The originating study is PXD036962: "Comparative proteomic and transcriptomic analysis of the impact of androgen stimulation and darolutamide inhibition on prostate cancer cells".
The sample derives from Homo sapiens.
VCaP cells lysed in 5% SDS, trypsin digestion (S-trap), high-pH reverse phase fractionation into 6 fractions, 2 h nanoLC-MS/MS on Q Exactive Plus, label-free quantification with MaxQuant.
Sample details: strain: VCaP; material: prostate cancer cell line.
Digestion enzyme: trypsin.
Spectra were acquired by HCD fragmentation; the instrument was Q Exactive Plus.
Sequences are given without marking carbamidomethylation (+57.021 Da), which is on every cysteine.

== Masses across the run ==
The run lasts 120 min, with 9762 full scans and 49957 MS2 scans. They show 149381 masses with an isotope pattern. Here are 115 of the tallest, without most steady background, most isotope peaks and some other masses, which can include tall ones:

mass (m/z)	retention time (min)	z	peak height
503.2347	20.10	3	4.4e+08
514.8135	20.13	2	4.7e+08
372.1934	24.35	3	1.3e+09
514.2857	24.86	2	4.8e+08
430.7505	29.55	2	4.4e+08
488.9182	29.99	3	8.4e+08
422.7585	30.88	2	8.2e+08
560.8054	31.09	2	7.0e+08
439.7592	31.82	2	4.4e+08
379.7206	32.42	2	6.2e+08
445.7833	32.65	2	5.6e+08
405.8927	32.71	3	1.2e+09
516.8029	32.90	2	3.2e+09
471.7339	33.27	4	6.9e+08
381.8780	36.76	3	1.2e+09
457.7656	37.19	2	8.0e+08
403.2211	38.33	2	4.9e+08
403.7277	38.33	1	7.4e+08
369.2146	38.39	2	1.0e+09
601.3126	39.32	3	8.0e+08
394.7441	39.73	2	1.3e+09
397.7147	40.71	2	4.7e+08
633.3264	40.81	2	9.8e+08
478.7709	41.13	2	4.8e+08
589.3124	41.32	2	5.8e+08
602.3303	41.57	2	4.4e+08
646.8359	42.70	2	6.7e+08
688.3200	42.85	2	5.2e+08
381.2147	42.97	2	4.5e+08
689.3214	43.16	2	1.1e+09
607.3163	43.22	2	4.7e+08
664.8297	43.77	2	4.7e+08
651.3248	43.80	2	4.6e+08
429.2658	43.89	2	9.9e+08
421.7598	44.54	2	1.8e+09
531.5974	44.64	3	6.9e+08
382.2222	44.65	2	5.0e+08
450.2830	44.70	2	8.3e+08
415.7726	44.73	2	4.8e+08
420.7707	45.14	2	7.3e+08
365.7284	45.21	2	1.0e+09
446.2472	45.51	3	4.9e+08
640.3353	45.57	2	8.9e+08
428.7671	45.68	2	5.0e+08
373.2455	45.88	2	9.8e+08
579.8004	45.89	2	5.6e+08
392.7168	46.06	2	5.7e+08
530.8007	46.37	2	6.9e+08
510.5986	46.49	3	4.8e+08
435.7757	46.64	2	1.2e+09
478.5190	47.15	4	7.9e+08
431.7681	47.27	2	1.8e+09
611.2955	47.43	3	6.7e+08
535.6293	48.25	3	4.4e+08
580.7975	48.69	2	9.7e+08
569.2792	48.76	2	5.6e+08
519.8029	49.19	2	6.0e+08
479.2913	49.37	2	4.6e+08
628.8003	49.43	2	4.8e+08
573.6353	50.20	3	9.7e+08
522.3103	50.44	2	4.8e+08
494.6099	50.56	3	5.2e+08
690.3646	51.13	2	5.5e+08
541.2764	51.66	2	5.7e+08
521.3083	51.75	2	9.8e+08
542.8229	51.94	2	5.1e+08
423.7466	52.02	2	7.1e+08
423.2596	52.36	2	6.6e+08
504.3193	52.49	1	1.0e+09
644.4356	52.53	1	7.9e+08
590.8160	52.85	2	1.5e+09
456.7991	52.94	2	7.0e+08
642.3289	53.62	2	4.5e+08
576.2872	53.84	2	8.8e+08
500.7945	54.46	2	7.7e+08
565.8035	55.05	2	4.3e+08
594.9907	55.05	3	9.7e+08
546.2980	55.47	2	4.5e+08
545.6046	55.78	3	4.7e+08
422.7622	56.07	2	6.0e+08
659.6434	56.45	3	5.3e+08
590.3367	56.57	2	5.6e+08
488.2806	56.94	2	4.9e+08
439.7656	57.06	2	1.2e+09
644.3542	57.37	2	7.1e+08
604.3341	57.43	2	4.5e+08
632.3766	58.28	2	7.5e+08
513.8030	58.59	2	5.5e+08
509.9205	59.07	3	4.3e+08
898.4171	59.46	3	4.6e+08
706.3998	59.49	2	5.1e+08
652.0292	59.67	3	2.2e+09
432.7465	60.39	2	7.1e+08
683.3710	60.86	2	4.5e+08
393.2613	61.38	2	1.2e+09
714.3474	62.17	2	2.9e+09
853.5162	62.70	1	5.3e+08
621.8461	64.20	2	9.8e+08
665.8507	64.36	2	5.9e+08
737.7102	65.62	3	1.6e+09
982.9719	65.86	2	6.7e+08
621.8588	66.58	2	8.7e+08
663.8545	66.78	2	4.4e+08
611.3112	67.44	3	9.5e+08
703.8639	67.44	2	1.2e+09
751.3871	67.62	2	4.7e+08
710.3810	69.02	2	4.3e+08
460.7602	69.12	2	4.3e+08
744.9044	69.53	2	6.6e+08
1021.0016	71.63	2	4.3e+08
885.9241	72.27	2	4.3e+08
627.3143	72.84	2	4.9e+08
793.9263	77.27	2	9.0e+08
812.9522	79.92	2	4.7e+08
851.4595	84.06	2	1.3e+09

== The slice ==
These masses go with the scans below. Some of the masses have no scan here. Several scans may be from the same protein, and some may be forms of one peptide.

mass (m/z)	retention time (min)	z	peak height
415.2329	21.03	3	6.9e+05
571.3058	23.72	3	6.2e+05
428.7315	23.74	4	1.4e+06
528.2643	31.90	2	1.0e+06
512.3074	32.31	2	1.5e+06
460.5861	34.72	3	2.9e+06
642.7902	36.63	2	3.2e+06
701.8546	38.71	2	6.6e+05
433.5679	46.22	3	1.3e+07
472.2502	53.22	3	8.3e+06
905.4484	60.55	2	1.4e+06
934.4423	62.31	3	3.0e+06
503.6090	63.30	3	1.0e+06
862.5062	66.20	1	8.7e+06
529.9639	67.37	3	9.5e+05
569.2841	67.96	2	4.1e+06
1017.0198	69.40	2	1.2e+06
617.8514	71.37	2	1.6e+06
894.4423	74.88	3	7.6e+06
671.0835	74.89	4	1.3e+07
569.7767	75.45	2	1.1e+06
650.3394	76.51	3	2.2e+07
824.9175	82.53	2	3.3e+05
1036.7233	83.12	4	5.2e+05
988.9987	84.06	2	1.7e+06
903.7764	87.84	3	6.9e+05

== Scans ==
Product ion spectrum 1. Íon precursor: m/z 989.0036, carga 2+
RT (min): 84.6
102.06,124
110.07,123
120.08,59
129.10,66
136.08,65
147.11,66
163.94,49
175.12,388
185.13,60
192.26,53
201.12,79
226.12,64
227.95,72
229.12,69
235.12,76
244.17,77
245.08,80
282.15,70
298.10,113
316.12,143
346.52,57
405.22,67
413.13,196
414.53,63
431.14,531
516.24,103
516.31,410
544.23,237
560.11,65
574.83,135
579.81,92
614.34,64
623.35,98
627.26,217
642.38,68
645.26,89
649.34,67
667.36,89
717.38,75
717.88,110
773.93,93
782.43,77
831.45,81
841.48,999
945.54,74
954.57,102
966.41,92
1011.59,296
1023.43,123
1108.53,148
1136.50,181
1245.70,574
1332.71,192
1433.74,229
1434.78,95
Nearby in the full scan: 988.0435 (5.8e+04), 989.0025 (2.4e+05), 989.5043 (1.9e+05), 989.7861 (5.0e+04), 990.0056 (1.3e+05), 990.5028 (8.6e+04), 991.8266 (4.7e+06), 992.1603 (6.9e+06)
Interpreted peaks:
imm. E: 102.06
imm. H: 110.07
y1: 175.12
int. DI-CO: 201.12
int. DI: 229.12
int. PH: 235.12
int. ED: 245.08
b3-H2O: 298.10
b3: 316.12
int. PHGI: 405.22
b4-H2O: 413.13
b4: 431.14
y4: 516.31
b5: 544.23
y10²⁺: 574.83
y11-H2O²⁺: 614.34
y11²⁺: 623.35
b6-H2O: 627.26
b6: 645.26
int. PLDLLD: 667.36
y13²⁺: 717.38
y13²⁺+i: 717.88
y14²⁺: 773.93
y15²⁺: 831.45
y7: 841.48
y8: 954.57
b9: 966.41
y9: 1011.59
b10: 1023.43
a11: 1108.53
b11: 1136.50
y11: 1245.70
y12: 1332.71
What it could be:
  (+27.99)-GTEDITSPHGIPLDLLDR, probability 0.80
Source protein: RuvB-like 1 (RUVBL1, Q9Y265), if the peptide is right

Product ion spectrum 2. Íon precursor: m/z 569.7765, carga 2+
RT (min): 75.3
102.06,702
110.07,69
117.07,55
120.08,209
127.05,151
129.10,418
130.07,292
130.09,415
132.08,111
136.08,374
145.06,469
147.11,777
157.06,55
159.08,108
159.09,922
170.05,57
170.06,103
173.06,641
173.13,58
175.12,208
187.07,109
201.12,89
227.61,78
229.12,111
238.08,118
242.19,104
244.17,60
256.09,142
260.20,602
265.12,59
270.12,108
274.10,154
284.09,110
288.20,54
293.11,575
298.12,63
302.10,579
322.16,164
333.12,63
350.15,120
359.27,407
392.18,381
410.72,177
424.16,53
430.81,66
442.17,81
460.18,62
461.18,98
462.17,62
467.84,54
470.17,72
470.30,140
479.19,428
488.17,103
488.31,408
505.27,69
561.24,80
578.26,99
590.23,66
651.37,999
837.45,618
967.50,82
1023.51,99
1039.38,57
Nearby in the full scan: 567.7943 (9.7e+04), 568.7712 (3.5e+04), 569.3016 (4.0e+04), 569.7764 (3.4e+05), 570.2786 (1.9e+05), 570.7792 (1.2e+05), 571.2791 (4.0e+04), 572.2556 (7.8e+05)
Interpreted peaks:
imm. E: 102.06
y1-H2O: 129.10
y1-NH3: 130.09
imm. Y: 136.08
a2: 145.06
y1: 147.11
int. GE-CO: 159.08
imm. W: 159.09
b2: 173.06
int. GE: 187.07
int. EV-CO: 201.12
int. EV: 229.12
y2-H2O: 242.19
y2: 260.20
int. YE-CO: 265.12
a3: 274.10
b3-H2O: 284.09
int. YE: 293.11
b3: 302.10
int. WY-CO: 322.16
int. WY: 350.15
y3: 359.27
int. YEV: 392.18
y6-NH3²⁺: 410.72
a4: 460.18
int. EWY-H2O: 461.18
y4-H2O: 470.30
int. EWY: 479.19
b4: 488.17
y4: 488.31
int. WYEV: 578.26
y5: 651.37
y6: 837.45
y8: 1023.51
What it could be:
  N(+0.98)GEWYEVLK, probability 0.99
Source protein: HEAT repeat-containing protein 1 (HEATR1, Q9H583)

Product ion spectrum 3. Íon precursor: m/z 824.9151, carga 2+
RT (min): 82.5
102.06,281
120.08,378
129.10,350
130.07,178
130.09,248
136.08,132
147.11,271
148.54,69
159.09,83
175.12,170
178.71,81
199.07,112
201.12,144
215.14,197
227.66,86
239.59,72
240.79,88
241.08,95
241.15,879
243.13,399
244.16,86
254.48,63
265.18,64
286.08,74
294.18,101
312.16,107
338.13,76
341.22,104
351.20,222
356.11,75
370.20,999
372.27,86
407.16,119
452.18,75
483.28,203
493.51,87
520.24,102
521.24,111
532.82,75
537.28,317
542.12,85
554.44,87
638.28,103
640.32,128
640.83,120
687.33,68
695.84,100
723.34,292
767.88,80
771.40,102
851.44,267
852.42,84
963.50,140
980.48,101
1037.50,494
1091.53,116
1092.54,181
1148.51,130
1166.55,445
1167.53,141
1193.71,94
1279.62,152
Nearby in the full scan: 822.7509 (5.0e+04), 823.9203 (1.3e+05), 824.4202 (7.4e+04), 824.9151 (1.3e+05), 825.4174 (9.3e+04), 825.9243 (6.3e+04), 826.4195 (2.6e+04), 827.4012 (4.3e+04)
Interpreted peaks:
imm. E: 102.06
imm. F: 120.08
y1-H2O: 129.10
y1-NH3: 130.09
y1: 147.11
imm. W: 159.09
int. LE-CO: 215.14
b2: 241.15
int. LE: 243.13
y2: 294.18
y3: 351.20
b3: 370.20
b4: 483.28
y4: 537.28
y11²⁺: 640.32
y12-H2O²⁺: 695.84
y6: 723.34
y7: 851.44
y8: 980.48
y9: 1037.50
y10: 1166.55
y11: 1279.62
What it could be:
  (+27.99)-VLELEGEKGEWGFK, probability 0.90
Source protein: COP9 signalosome complex subunit 2 (COPS2, P61201)

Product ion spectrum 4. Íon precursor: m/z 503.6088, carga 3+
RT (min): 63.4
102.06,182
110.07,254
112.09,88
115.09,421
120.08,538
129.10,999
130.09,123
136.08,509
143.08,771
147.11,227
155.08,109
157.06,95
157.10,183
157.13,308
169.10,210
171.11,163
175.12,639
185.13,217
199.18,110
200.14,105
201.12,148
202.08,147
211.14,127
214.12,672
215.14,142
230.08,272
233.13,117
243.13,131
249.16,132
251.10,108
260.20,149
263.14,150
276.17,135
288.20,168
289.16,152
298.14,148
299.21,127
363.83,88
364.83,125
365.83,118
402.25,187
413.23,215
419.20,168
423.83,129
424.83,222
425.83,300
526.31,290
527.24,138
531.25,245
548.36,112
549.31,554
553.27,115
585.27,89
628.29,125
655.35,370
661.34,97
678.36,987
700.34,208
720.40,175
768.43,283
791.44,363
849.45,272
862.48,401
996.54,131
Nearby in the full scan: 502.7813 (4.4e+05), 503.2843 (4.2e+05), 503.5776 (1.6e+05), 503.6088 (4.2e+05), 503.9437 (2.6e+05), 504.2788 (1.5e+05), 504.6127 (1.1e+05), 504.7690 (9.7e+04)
Interpreted peaks:
imm. E: 102.06
imm. H: 110.07
imm. R-NH3: 112.09
a2: 171.11
y1: 175.12
y2: 276.17
y3: 413.23
y4: 526.31
b6: 628.29
y5: 655.35
y6: 768.43
y8: 996.54
What it could be:
  TPSNLDILELHTR, probability 0.99
Source protein: Lysine-specific demethylase 7A (KDM7A, Q6ZMT4)
Probably mixed in: AAALEFLNR (2+, m/z 502.78): b2 143.08, b3 214.12, y2 289.16, y4 549.31, y5 678.36, y6 791.44, y7 862.48

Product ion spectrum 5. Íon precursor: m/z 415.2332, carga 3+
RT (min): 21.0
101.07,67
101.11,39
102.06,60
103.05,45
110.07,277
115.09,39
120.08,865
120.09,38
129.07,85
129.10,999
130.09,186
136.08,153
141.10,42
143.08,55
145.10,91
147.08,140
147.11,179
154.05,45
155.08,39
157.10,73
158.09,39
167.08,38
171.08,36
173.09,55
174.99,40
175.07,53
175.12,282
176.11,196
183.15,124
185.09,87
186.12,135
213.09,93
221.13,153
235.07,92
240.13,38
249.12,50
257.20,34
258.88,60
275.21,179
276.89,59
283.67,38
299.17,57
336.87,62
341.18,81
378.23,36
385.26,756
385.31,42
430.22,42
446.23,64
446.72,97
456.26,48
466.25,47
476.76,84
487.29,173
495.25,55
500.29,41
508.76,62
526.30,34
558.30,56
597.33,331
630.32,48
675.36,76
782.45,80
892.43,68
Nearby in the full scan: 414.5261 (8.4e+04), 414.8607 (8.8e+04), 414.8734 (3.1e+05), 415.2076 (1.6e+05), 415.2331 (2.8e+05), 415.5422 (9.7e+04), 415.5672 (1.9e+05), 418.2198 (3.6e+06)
Interpreted peaks:
a1: 101.11
y1-NH3: 158.09
y1: 175.12
y5²⁺: 299.17
int. KPD: 341.18
y3: 385.26
b8²⁺: 430.22
y9-CH4SO²⁺: 476.76
y4: 500.29
y9²⁺: 508.76
y10-CH4SO²⁺: 526.30
y10²⁺: 558.30
y5: 597.33
b6-NH3: 630.32
y7: 782.45
What it could be:
  KVSM(+15.99)GKPDPLR, probability 0.99
Source protein: Ribonuclease H2 subunit C (RNASEH2C, Q8TDP1)

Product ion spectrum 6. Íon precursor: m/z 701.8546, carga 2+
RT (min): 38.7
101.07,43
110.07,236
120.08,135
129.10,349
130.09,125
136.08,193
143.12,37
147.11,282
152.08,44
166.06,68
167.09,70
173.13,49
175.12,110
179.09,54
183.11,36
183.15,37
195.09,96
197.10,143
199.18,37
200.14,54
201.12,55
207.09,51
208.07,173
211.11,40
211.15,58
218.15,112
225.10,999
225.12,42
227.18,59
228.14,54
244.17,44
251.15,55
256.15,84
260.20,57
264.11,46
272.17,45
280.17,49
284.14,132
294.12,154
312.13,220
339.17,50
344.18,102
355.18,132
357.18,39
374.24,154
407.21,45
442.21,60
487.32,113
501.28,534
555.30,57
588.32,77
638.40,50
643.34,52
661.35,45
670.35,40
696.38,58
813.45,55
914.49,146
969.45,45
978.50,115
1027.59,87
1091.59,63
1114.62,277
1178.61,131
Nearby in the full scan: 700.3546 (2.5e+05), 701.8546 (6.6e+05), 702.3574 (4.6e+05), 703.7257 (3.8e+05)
Interpreted peaks:
imm. H: 110.07
y1-H2O: 129.10
y1-NH3: 130.09
y1: 147.11
int. SI-CO: 173.13
int. SI-H2O: 183.11
a2: 197.10
int. SI: 201.12
b2-H2O: 207.09
b2: 225.10
int. IGG: 228.14
y2: 260.20
a3: 284.14
b3-H2O: 294.12
b3: 312.13
int. EIGG: 357.18
y4: 374.24
b4-H2O: 407.21
y5: 487.32
y9-CH4SO: 914.49
y9: 978.50
y10: 1091.59
y11-CH4SO: 1114.62
y11: 1178.61
What it could be:
  SHSITNM(+15.99)EIGGLK, probability 0.99
Source protein: Erbin (ERBIN, Q96RT1)

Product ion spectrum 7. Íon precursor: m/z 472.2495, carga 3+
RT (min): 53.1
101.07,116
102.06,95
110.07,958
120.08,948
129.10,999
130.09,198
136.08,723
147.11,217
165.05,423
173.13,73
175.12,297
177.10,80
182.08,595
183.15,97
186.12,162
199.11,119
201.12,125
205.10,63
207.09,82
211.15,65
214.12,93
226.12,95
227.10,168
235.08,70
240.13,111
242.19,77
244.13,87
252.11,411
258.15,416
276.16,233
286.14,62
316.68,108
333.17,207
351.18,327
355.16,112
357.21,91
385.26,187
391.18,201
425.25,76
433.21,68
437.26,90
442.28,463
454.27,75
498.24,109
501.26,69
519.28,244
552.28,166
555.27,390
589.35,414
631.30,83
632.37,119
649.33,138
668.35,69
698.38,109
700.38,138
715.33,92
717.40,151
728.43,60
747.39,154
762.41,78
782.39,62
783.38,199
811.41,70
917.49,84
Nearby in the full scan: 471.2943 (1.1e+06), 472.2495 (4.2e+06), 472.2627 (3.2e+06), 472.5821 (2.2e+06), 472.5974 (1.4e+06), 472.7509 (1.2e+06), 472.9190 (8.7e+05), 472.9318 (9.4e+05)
Interpreted peaks:
imm. E: 102.06
imm. H: 110.07
imm. F: 120.08
y1-H2O: 129.10
y1-NH3: 130.09
y1: 147.11
int. FG-CO: 177.10
int. NV-CO: 186.12
int. FG: 205.10
int. NV: 214.12
b2-NH3: 235.08
int. LK: 242.19
int. KD: 244.13
b2: 252.11
y2-H2O: 258.15
y2: 276.16
int. GLD: 286.14
y5²⁺: 316.68
b3-H2O: 333.17
b3: 351.18
int. DLK: 357.21
y3: 391.18
int. FGLD: 433.21
b4: 498.24
y4-H2O: 501.26
y4: 519.28
b5: 555.27
b6: 668.35
y6: 747.39
b7: 783.38
y8: 917.49
What it could be:
  HNVFGLDLKDEK, probability 0.99
Source protein: Probable ATP-dependent RNA helicase DDX10 (DDX10, Q13206)

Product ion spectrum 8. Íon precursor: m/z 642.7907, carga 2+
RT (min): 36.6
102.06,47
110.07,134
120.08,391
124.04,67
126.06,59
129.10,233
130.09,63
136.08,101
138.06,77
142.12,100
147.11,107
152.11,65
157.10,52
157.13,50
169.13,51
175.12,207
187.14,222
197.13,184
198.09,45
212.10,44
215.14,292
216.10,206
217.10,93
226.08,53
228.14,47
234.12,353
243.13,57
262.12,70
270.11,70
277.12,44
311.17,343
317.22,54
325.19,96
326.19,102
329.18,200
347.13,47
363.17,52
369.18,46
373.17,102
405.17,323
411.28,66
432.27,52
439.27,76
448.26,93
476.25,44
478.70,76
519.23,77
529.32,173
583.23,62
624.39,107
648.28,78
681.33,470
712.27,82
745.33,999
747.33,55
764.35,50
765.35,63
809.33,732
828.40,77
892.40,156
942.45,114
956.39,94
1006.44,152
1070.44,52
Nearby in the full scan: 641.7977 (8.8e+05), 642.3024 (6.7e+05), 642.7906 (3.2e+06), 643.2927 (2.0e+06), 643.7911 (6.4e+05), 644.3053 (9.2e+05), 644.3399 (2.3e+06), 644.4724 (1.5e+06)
Interpreted peaks:
imm. E: 102.06
imm. F: 120.08
y1: 175.12
a2: 187.14
b2-H2O: 197.13
b2: 215.14
b3-H2O: 311.17
b3: 329.18
int. TNF: 363.17
y6-CH4SO²⁺: 373.17
y6²⁺: 405.17
a4: 448.26
b4: 476.25
y7²⁺: 478.70
y4-CH4SO: 519.23
y4: 583.23
y5-CH4SO: 648.28
y5: 712.27
y6-CH4SO: 745.33
y6: 809.33
y7-CH4SO: 892.40
y7: 956.39
y8-CH4SO: 1006.44
y8: 1070.44
What it could be:
  LTNFPEM(+15.99)M(+15.99)NR, probability 0.99
Source protein: COP9 signalosome complex subunit 2 (COPS2, P61201)

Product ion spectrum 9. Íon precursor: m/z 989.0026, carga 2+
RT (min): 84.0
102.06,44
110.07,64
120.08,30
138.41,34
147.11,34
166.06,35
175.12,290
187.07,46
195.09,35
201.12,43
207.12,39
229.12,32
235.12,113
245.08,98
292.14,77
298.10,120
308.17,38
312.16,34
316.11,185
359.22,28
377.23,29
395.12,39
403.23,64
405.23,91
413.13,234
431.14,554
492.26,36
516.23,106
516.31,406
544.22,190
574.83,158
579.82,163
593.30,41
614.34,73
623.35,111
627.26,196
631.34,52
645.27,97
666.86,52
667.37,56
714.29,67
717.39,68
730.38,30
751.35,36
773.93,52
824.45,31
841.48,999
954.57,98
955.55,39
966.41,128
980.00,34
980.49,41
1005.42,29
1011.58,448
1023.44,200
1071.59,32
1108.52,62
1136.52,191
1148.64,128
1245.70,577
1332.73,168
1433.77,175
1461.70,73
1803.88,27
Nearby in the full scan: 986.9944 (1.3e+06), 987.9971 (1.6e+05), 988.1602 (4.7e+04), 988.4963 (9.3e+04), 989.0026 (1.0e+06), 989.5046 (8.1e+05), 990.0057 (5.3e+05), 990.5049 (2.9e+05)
Interpreted peaks:
imm. E: 102.06
imm. H: 110.07
y1: 175.12
b2: 187.07
int. HG: 195.09
int. DI-CO: 201.12
int. PH-CO: 207.12
int. DI: 229.12
int. PH: 235.12
int. ED: 245.08
int. PHG: 292.14
b3-H2O: 298.10
int. HGI: 308.17
b3: 316.11
y3: 403.23
int. PHGI: 405.23
b4-H2O: 413.13
b4: 431.14
a5: 516.23
y4: 516.31
b5: 544.22
y10²⁺: 574.83
y11-H2O²⁺: 614.34
y11²⁺: 623.35
b6-H2O: 627.26
y5: 631.34
b6: 645.27
y12²⁺: 666.86
int. PLDLLD: 667.37
b7-H2O: 714.29
y13²⁺: 717.39
y14²⁺: 773.93
y7-NH3: 824.45
y7: 841.48
y8: 954.57
b9: 966.41
precursor-H2O²⁺: 980.00
precursor-NH3²⁺: 980.49
b10-H2O: 1005.42
y9: 1011.58
b10: 1023.44
b11: 1136.52
y10: 1148.64
y11: 1245.70
y12: 1332.73
y13: 1433.77
b14: 1461.70
What it could be:
  (+27.99)-GTEDITSPHGIPLDLLDR, probability 0.80
  GT(+27.99)EDITSPHGIPLDLLDR, probability 0.10
The peaks do not settle the modification site.
Source protein: RuvB-like 1 (RUVBL1, Q9Y265)

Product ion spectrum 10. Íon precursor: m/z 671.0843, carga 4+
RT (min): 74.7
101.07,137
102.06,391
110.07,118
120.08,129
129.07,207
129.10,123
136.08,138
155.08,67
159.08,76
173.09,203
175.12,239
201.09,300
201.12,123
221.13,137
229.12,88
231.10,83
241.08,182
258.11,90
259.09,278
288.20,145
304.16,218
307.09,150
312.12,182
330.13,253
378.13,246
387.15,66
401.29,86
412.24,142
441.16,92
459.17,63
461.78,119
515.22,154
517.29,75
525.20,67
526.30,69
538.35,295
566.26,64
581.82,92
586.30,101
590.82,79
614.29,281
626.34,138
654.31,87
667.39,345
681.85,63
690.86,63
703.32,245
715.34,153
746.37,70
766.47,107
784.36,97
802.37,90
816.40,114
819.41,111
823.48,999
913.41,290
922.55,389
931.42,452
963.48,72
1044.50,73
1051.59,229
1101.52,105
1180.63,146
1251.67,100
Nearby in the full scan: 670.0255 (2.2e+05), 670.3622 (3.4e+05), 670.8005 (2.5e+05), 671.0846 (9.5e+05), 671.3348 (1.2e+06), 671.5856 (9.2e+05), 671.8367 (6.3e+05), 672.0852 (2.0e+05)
Interpreted peaks:
int. GA-CO: 101.07
imm. E: 102.06
imm. H: 110.07
imm. F: 120.08
int. GA: 129.07
int. AE-CO: 173.09
y1: 175.12
int. AE: 201.09
int. VT: 201.12
a2: 221.13
int. EV: 229.12
int. EE-CO: 231.10
int. EE-H2O: 241.08
int. GAE: 258.11
int. EE: 259.09
y2: 288.20
int. AEE-H2O: 312.12
int. AEE: 330.13
int. GAEE: 387.15
y3: 401.29
y7²⁺: 412.24
int. EEAE: 459.17
y8²⁺: 461.78
b4: 515.22
y9-H2O²⁺: 517.29
y9²⁺: 526.30
y4: 538.35
y10-H2O²⁺: 581.82
a5: 586.30
y10²⁺: 590.82
b5: 614.29
y11²⁺: 626.34
y5: 667.39
y12-H2O²⁺: 681.85
y12²⁺: 690.86
b6: 715.34
y13-H2O²⁺: 746.37
b7-H2O: 784.36
b7: 802.37
y15²⁺: 819.41
y7: 823.48
b8-H2O: 913.41
y8: 922.55
b8: 931.42
b9: 1044.50
y9: 1051.59
b10: 1101.52
y10: 1180.63
y11: 1251.67
What it could be:
  TFEHVTSEIGAEEAEEVGVEHLLR, probability 0.99
Source protein: 26S proteasome non-ATPase regulatory subunit 7 (PSMD7, P51665)

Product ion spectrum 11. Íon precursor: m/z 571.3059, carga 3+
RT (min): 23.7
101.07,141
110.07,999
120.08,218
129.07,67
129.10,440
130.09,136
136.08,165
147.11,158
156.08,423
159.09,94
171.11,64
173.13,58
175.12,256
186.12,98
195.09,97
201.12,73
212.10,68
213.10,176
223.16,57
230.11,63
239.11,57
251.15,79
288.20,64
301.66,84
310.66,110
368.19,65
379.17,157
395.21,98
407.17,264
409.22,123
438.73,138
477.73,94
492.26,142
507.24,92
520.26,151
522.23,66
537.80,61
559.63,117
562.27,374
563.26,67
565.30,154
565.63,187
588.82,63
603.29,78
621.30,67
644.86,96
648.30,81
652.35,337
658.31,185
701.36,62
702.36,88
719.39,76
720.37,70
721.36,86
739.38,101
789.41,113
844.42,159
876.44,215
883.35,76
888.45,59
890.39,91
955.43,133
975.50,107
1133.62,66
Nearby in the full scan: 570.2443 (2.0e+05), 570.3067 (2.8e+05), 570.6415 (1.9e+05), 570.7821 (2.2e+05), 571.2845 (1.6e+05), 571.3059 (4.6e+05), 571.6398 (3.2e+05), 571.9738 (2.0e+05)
Interpreted peaks:
a1: 101.07
imm. H: 110.07
y1: 156.08
int. TV-CO: 173.13
y2-H2O: 195.09
int. TV: 201.12
y2: 213.10
int. HI-CO: 223.16
int. TH: 239.11
int. HI: 251.15
b6-H2O²⁺: 310.66
y7²⁺: 395.21
b4-NH3: 407.17
y4: 409.22
y8²⁺: 438.73
b5-NH3: 520.26
y10²⁺: 537.80
precursor-H2O³⁺: 565.30
precursor-NH3³⁺: 565.63
b6-NH3: 621.30
y12²⁺: 644.86
y6: 652.35
b7-H2O: 719.39
b7-NH3: 720.37
y7: 789.41
y8: 876.44
y9: 975.50
What it could be:
  QGTHITVVSHSRPVGH, probability 0.99
Source protein: Pyruvate dehydrogenase E1 component subunit beta, mitochondrial (PDHB, P11177)

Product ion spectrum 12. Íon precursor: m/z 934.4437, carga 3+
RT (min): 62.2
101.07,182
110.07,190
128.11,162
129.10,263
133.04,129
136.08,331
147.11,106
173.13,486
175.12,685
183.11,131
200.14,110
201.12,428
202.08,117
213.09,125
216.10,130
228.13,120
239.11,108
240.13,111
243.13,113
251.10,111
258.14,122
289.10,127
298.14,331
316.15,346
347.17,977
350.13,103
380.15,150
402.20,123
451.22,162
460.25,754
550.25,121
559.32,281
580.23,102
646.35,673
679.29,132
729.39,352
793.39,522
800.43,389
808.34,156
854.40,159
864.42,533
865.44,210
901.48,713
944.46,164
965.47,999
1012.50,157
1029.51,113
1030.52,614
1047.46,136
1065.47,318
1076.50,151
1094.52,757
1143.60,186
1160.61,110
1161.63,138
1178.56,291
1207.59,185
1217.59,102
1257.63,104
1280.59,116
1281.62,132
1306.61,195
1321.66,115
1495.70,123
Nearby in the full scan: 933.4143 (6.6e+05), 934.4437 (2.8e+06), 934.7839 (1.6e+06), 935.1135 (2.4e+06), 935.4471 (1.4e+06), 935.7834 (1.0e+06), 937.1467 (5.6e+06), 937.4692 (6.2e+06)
Interpreted peaks:
imm. Q: 101.07
imm. Y: 136.08
a2: 173.13
y1: 175.12
b2-H2O: 183.11
int. NL-CO: 200.14
b2: 201.12
int. SN: 202.08
int. QS: 216.10
int. NL: 228.13
int. EK-H2O: 240.13
int. EI: 243.13
int. EK: 258.14
b3-H2O: 298.14
b3: 316.15
y3: 347.17
int. DYA: 350.13
int. TDY: 380.15
int. SSNL: 402.20
y4: 460.25
b5: 550.25
y5: 559.32
y6: 646.35
b6: 679.29
y7-CH4SO: 729.39
y7: 793.39
y8-CH4SO: 800.43
b7: 808.34
b15²⁺: 854.40
y8: 864.42
y9-CH4SO: 901.48
y9: 965.47
y10-CH4SO: 1030.52
b9-H2O: 1047.46
b9: 1065.47
y10-H2O: 1076.50
y10: 1094.52
y11-CH4SO: 1143.60
b10: 1178.56
y11: 1207.59
b11: 1306.61
y14: 1495.70
What it could be:
  VTDYAEEKEIQSSNLETAM(+15.99)SVIGDR, probability 0.99
Source protein: Huntingtin-interacting protein K (HYPK, Q9NX55)

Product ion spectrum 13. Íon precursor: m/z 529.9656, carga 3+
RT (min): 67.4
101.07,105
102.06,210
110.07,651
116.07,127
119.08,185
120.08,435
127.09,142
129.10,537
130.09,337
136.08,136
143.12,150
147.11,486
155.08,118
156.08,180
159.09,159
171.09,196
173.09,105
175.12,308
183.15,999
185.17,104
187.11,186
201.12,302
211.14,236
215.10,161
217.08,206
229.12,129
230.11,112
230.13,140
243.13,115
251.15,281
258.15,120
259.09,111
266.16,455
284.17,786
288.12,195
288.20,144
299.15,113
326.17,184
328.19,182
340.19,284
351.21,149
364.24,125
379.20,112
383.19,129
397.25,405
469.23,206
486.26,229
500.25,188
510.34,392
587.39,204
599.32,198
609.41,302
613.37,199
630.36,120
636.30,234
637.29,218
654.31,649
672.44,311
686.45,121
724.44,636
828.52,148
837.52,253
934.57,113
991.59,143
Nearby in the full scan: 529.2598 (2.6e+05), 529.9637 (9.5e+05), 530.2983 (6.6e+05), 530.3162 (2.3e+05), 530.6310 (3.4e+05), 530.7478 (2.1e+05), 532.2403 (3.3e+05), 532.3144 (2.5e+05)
Interpreted peaks:
imm. Q: 101.07
imm. E: 102.06
imm. H: 110.07
int. GP-CO: 127.09
y1-H2O: 129.10
y1-NH3: 130.09
y1: 147.11
int. GP: 155.08
a2: 183.15
int. DV-CO: 187.11
int. LD-CO: 201.12
b2: 211.14
int. DV: 215.10
int. LD: 229.12
int. IE: 243.13
int. IH: 251.15
int. EE: 259.09
y2-H2O: 266.16
y2: 284.17
int. PLD: 326.17
int. LDV: 328.19
b3: 340.19
int. IIH: 364.24
int. GPLD: 383.19
y3: 397.25
b4: 469.23
y4: 510.34
y5: 609.41
b6-H2O: 636.30
b6-NH3: 637.29
b6: 654.31
y6: 724.44
y7: 837.52
y8: 934.57
y9: 991.59
What it could be:
  PIEEQGPLDVIIHK, probability 0.99
Source protein: Inositol-tetrakisphosphate 1-kinase (ITPK1, Q13572)

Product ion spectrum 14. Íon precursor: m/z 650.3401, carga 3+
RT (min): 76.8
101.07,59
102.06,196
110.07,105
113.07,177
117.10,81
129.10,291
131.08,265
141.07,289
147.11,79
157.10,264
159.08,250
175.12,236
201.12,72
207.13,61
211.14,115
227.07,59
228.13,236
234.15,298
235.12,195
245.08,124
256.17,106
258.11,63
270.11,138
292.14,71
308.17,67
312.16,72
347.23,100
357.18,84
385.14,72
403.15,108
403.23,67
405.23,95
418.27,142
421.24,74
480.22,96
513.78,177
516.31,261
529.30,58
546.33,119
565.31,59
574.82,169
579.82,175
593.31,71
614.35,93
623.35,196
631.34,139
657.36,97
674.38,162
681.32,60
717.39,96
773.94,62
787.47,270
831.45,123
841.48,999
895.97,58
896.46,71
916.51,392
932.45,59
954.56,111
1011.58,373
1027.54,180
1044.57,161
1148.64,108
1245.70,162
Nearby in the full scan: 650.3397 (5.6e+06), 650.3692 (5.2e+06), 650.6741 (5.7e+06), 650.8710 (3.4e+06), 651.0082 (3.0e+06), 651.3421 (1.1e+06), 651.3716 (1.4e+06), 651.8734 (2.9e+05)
Interpreted peaks:
imm. E: 102.06
imm. H: 110.07
a2: 131.08
b2-H2O: 141.07
b2: 159.08
y1: 175.12
int. PH-CO: 207.13
int. IP: 211.14
int. ED-H2O: 227.07
int. PH: 235.12
int. ED: 245.08
b3-H2O: 270.11
int. PHG: 292.14
int. HGI: 308.17
b4-H2O: 385.14
b4: 403.15
y3: 403.23
int. PHGI: 405.23
y7²⁺: 421.24
y4: 516.31
y10²⁺: 574.82
y11-H2O²⁺: 614.35
y11²⁺: 623.35
y5: 631.34
y13²⁺: 717.39
y14²⁺: 773.94
y15²⁺: 831.45
y7: 841.48
y16²⁺: 895.97
y8: 954.56
y9: 1011.58
y10: 1148.64
y11: 1245.70
What it could be:
  GTEDITSPHGIPLDLLDR, probability 0.99
Source protein: RuvB-like 1 (RUVBL1, Q9Y265)

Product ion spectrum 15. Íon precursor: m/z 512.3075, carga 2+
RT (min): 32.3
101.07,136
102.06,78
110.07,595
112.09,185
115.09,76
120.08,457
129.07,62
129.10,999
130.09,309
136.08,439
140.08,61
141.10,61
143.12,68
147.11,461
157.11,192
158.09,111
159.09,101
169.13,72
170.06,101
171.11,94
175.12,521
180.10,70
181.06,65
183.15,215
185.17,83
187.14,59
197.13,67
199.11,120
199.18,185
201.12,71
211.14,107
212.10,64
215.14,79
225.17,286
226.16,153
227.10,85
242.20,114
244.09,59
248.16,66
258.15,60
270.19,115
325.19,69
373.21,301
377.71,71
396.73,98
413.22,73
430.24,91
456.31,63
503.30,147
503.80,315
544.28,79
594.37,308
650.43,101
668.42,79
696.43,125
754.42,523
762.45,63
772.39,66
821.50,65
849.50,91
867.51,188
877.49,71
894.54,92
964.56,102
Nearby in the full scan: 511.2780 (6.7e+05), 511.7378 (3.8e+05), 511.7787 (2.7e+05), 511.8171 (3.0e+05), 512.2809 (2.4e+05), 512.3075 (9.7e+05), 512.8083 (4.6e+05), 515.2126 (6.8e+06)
Interpreted peaks:
imm. R-NH3: 112.09
y1-H2O: 157.11
y1-NH3: 158.09
y1: 175.12
a2: 242.20
b2: 270.19
int. PIN: 325.19
y7²⁺: 377.71
y4-NH3: 413.22
y4: 430.24
precursor-H2O²⁺: 503.30
precursor-NH3²⁺: 503.80
y5: 544.28
b5: 594.37
y7: 754.42
a8: 821.50
b8: 849.50
y8: 867.51
What it could be:
  RIPINPASR, probability 0.99
Source protein: eIF-2-alpha kinase GCN2 (EIF2AK4, Q9P2K8)

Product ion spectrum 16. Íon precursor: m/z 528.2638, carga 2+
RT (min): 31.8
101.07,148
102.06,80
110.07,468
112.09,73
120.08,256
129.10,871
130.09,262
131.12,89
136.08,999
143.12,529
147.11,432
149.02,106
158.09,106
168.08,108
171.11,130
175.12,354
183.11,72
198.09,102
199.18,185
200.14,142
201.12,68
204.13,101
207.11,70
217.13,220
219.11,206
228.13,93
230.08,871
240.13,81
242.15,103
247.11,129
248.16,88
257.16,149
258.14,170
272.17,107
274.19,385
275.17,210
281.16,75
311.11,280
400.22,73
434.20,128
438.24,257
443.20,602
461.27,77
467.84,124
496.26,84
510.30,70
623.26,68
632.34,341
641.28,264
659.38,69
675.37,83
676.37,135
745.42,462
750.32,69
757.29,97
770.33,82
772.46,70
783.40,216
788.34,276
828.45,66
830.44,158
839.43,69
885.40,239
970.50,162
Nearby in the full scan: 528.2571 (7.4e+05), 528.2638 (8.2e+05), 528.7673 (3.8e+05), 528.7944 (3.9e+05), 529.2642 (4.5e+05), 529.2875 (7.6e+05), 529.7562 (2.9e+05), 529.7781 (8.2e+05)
Interpreted peaks:
imm. Q: 101.07
y1-H2O: 129.10
y1-NH3: 130.09
imm. Y: 136.08
y1: 147.11
b2-CH4SO: 247.11
y2-H2O: 257.16
y2-NH3: 258.14
y2: 275.17
b2: 311.11
y4: 461.27
precursor-CH4SO²⁺: 496.26
y6: 632.34
y7: 745.42
y8-CH4SO: 828.45
What it could be:
  YM(+15.99)IGNSVQK, probability 0.85
Source protein: Erbin (ERBIN, Q96RT1)

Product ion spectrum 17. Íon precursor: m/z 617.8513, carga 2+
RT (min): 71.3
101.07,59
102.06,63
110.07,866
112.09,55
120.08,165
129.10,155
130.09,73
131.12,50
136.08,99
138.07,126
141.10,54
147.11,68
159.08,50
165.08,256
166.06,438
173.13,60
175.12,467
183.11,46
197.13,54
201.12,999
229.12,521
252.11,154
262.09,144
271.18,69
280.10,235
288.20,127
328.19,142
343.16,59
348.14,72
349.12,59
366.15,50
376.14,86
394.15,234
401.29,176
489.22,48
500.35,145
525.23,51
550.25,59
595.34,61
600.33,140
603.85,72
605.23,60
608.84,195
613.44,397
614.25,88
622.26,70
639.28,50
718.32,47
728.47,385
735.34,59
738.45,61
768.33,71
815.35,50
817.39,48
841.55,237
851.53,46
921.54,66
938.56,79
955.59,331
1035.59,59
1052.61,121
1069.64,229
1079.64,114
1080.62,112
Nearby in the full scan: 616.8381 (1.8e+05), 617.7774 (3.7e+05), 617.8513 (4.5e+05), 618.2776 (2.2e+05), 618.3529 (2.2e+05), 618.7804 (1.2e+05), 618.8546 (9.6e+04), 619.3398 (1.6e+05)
Interpreted peaks:
imm. H: 110.07
imm. R-NH3: 112.09
a1: 138.07
b1: 166.06
y1: 175.12
int. LD-CO: 201.12
int. LD: 229.12
a2: 252.11
b2-H2O: 262.09
y2-NH3: 271.18
b2: 280.10
y2: 288.20
int. DLV: 328.19
int. NLD: 343.16
a3: 366.15
b3-H2O: 376.14
b3: 394.15
y3: 401.29
b4-H2O: 489.22
y4: 500.35
b5-NH3: 605.23
precursor-H2O²⁺: 608.84
y5: 613.44
b5: 622.26
b6-NH3: 718.32
y6: 728.47
b6: 735.34
b7-NH3: 817.39
y7: 841.55
y8-NH3: 938.56
y8: 955.59
y9-NH3: 1052.61
y9: 1069.64
What it could be:
  (+27.99)-HNNLDLVIIR, probability 0.90
Source protein: Isocitrate dehydrogenase [NAD] subunit beta, mitochondrial (IDH3B, O43837)

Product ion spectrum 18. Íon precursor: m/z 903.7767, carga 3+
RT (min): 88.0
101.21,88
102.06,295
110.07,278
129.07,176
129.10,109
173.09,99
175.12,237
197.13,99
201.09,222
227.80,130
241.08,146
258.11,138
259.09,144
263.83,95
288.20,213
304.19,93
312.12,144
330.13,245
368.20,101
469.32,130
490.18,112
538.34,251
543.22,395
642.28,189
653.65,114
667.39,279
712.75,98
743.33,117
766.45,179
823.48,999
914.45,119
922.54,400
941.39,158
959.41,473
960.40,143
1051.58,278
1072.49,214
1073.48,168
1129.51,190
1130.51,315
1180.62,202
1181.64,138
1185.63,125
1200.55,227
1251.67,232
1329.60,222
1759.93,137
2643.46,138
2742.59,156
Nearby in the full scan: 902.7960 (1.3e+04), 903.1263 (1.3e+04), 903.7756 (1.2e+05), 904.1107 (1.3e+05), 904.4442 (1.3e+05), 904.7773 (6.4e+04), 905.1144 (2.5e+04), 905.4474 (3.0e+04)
Compared with scan 10, this peptide measures about 28.00 Da heavier. The peaks in common include that scan's y2, y4, y5, y7, y8, y9, y10 and y11. Moved by the same mass: scan 10's b4 to 543.22, b5 to 642.28, b6 to 743.33, b8 to 959.41, b9 to 1072.49.
Interpreted peaks:
a1: 102.06
imm. H: 110.07
int. GA: 129.07
int. AE-CO: 173.09
y1: 175.12
int. AE: 201.09
int. EE-H2O: 241.08
int. GAE: 258.11
int. EE: 259.09
y2: 288.20
int. AEE: 330.13
y4: 538.34
b4: 543.22
b5: 642.28
y5: 667.39
b6: 743.33
y6: 766.45
y7: 823.48
y8: 922.54
b8-H2O: 941.39
b8: 959.41
y9: 1051.58
b9: 1072.49
b10: 1129.51
y10: 1180.62
b11: 1200.55
y11: 1251.67
b12: 1329.60
What it could be:
  (+27.99)-TFEHVTSEIGAEEAEEVGVEHLLR, probability 0.85
Source protein: 26S proteasome non-ATPase regulatory subunit 7 (PSMD7, P51665)

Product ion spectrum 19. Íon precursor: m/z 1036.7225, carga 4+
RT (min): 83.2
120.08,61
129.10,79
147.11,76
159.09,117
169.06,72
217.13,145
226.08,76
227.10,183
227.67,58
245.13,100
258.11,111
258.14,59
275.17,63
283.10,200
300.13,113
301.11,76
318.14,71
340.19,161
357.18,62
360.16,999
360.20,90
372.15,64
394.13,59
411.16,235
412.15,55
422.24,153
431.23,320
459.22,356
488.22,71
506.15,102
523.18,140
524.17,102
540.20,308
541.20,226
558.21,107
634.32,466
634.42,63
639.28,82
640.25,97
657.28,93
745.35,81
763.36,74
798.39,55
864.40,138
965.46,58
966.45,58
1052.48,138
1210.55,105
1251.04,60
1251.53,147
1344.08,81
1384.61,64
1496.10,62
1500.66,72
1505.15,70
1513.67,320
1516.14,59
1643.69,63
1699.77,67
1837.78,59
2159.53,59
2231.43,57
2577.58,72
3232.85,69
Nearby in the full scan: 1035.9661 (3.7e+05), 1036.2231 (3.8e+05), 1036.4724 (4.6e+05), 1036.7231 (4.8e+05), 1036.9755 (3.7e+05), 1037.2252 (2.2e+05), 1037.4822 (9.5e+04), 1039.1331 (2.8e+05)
Interpreted peaks: -
What it could be: unassigned

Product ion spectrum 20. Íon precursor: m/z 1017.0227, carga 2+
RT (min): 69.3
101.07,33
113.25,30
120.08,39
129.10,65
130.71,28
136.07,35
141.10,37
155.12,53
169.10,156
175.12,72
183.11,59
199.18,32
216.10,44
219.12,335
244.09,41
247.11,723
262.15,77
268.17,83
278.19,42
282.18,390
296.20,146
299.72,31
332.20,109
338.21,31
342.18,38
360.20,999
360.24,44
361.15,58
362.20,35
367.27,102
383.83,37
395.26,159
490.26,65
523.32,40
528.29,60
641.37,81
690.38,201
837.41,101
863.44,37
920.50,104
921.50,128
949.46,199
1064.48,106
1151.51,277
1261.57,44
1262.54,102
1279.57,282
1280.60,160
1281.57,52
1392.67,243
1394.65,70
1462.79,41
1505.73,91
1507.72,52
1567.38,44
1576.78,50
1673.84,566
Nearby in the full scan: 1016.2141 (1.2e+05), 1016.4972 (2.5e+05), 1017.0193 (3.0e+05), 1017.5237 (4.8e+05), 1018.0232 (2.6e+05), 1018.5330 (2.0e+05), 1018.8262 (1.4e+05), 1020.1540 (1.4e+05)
Interpreted peaks:
imm. Q: 101.07
int. PA-CO: 141.10
int. PA: 169.10
y1: 175.12
b2-CH4SO: 183.11
int. QS: 216.10
a2: 219.12
b2: 247.11
y2: 262.15
int. IPA: 282.18
b3-CH4SO: 296.20
a3: 332.20
b3-H2O: 342.18
b3: 360.20
int. IPAL: 395.26
y4: 490.26
int. PALIQ: 523.32
b5: 528.29
b6: 641.37
y6: 690.38
y16²⁺: 837.41
y9: 949.46
y10: 1064.48
y11: 1151.51
y12-H2O: 1261.57
y12-NH3: 1262.54
y12: 1279.57
y13: 1392.67
y14: 1505.73
y15: 1576.78
y16: 1673.84
What it could be:
  M(+15.99)VIPALIQSDSGDSIEVSR, probability 0.99
Source protein: HEAT repeat-containing protein 1 (HEATR1, Q9H583)

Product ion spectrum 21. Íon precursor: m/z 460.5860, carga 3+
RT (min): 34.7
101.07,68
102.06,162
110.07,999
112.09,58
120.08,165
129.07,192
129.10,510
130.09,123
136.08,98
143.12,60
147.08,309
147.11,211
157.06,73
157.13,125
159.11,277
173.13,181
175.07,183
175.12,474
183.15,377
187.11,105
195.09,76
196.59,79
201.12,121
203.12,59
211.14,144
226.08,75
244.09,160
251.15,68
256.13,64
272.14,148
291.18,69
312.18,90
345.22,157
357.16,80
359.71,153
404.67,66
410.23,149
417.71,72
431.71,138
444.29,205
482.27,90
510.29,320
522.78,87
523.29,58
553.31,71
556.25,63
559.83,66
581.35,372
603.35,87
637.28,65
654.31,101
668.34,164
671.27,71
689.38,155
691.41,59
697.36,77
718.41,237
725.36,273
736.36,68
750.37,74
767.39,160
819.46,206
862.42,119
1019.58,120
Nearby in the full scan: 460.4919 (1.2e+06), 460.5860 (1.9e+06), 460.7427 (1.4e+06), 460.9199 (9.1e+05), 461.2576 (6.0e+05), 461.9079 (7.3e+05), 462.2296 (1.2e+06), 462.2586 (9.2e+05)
Interpreted peaks:
imm. H: 110.07
imm. R-NH3: 112.09
a2: 147.08
b2-H2O: 157.06
int. SV-CO: 159.11
int. SL-CO: 173.13
b2: 175.07
y1: 175.12
int. SV: 187.11
int. SL: 201.12
b3-H2O: 244.09
y5²⁺: 291.18
y3: 345.22
y6²⁺: 359.71
y7²⁺: 410.23
y4: 444.29
y9²⁺: 510.29
y10²⁺: 559.83
y5: 581.35
y11²⁺: 603.35
y6: 718.41
y7: 819.46
y9: 1019.58
What it could be:
  SSSVSLTHHVGLR, probability 0.99
Source protein: cGMP-inhibited 3',5'-cyclic phosphodiesterase 3B (PDE3B, Q13370)

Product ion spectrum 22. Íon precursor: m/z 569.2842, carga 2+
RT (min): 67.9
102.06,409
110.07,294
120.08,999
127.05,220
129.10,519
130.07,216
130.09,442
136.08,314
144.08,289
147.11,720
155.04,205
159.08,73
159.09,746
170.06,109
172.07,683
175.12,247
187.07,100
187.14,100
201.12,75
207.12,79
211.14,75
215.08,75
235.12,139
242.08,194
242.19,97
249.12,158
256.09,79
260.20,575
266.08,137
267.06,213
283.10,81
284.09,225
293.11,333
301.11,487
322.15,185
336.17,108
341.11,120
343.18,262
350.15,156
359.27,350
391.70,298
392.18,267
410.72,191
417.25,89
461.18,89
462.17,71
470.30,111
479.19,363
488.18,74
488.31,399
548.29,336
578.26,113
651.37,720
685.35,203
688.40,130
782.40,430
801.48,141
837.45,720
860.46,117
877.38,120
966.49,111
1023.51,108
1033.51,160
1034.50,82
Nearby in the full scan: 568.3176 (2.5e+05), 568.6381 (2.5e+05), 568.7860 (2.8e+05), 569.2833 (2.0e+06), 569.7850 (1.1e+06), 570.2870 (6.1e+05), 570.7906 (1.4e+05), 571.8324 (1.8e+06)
Compared with scan 2, this peptide measures about 0.98 Da lighter. The peaks in common include scan 2's y1, y2, y3, y4, y5, y6 and y8. Moved by the same mass: scan 2's b2 to 172.07, b3 to 301.11.
Interpreted peaks:
imm. E: 102.06
y1-H2O: 129.10
y1-NH3: 130.09
imm. Y: 136.08
a2: 144.08
y1: 147.11
b2-NH3: 155.04
int. GE-CO: 159.08
imm. W: 159.09
b2: 172.07
int. GE: 187.07
y2-H2O: 242.19
y2: 260.20
b3-H2O: 283.10
b3-NH3: 284.09
int. YE: 293.11
b3: 301.11
int. WY-CO: 322.15
int. WY: 350.15
y3: 359.27
y6-NH3²⁺: 410.72
int. EWY-H2O: 461.18
y4-H2O: 470.30
int. EWY: 479.19
y4: 488.31
int. WYEV: 578.26
y5: 651.37
y6: 837.45
y7: 966.49
y8: 1023.51
What it could be:
  NGEWYEVLK, probability 0.99
Source protein: HEAT repeat-containing protein 1 (HEATR1, Q9H583)

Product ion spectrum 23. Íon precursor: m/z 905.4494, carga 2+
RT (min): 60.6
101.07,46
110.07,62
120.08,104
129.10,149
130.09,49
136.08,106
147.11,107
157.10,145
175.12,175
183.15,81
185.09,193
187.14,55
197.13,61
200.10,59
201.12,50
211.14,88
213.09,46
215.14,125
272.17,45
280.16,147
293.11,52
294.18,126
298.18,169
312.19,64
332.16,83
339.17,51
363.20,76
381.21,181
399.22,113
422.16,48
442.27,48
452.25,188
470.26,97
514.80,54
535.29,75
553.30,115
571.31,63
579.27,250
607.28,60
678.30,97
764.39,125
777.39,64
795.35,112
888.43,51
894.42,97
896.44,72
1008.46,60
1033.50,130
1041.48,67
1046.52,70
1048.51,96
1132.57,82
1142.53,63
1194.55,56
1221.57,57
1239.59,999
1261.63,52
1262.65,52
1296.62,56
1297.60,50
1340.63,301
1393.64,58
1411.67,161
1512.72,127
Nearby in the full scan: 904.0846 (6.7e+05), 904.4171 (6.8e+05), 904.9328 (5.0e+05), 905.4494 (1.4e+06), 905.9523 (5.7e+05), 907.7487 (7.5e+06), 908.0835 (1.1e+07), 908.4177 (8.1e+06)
Interpreted peaks:
imm. F: 120.08
a2: 157.10
y1: 175.12
int. PL-CO: 183.15
b2: 185.09
int. LT-CO: 187.14
int. LT-H2O: 197.13
int. VT: 201.12
int. PL: 211.14
int. LT: 215.14
b3-H2O: 280.16
int. PLT-H2O: 294.18
b3: 298.18
int. PLT: 312.19
y3: 363.20
b4-H2O: 381.21
b4: 399.22
a5: 442.27
b5-H2O: 452.25
b5: 470.26
b6-H2O: 553.30
b6: 571.31
y5: 579.27
y7: 795.35
y8: 894.42
precursor-H2O²⁺: 896.44
y9: 1041.48
y10: 1142.53
y11-H2O: 1221.57
y11: 1239.59
y12: 1340.63
y13: 1411.67
y14: 1512.72
What it could be:
  SPLTATPTFVTDSESTR, probability 0.99
Source protein: Nuclear receptor subfamily 2 group C member 1 (NR2C1, P13056)

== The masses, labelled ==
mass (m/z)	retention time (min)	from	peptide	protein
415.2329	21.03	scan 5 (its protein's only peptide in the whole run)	KVSM(+15.99)GKPDPLR	RNASEH2C (rests on one peptide)
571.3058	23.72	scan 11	QGTHITVVSHSRPVGH	PDHB
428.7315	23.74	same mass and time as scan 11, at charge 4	QGTHITVVSHSRPVGH	PDHB
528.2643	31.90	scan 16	YM(+15.99)IGNSVQK	ERBIN
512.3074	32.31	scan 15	RIPINPASR	EIF2AK4
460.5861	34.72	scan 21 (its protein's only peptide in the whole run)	SSSVSLTHHVGLR	PDE3B (rests on one peptide)
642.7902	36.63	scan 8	LTNFPEM(+15.99)M(+15.99)NR	COPS2
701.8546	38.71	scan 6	SHSITNM(+15.99)EIGGLK	ERBIN
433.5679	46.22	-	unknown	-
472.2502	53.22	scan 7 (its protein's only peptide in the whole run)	HNVFGLDLKDEK	DDX10 (rests on one peptide)
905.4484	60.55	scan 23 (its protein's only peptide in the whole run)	SPLTATPTFVTDSESTR	NR2C1 (rests on one peptide)
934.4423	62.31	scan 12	VTDYAEEKEIQSSNLETAM(+15.99)SVIGDR	HYPK
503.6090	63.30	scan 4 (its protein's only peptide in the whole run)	TPSNLDILELHTR	KDM7A (rests on one peptide)
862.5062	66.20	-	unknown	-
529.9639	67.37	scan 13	PIEEQGPLDVIIHK	ITPK1
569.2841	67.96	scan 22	NGEWYEVLK	HEATR1
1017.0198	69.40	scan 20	M(+15.99)VIPALIQSDSGDSIEVSR	HEATR1
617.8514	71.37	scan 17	(+27.99)-HNNLDLVIIR	IDH3B
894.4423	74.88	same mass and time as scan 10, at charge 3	TFEHVTSEIGAEEAEEVGVEHLLR	PSMD7
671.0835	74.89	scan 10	TFEHVTSEIGAEEAEEVGVEHLLR	PSMD7
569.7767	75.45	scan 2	N(+0.98)GEWYEVLK	HEATR1
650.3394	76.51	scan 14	GTEDITSPHGIPLDLLDR	RUVBL1
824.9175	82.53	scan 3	(+27.99)-VLELEGEKGEWGFK	COPS2
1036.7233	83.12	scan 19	unknown	-
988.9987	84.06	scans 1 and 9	(+27.99)-GTEDITSPHGIPLDLLDR (uncertain)	RUVBL1, if the peptide is right
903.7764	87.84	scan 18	(+27.99)-TFEHVTSEIGAEEAEEVGVEHLLR	PSMD7

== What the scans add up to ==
- Scans 2, 20 and 22: 2 peptides of HEAT repeat-containing protein 1 (HEATR1, Q9H583). These scans cover residues 569-577 and 1352-1370 of its 2144 residues.
- Scans 3 and 8: 2 peptides of COP9 signalosome complex subunit 2 (COPS2, P61201). These scans cover residues 57-70 and 82-91 of its 443 residues.
- Scans 6 and 16: 2 peptides of Erbin (ERBIN, Q96RT1). These scans cover residues 552-560 and 870-882 of its 1412 residues.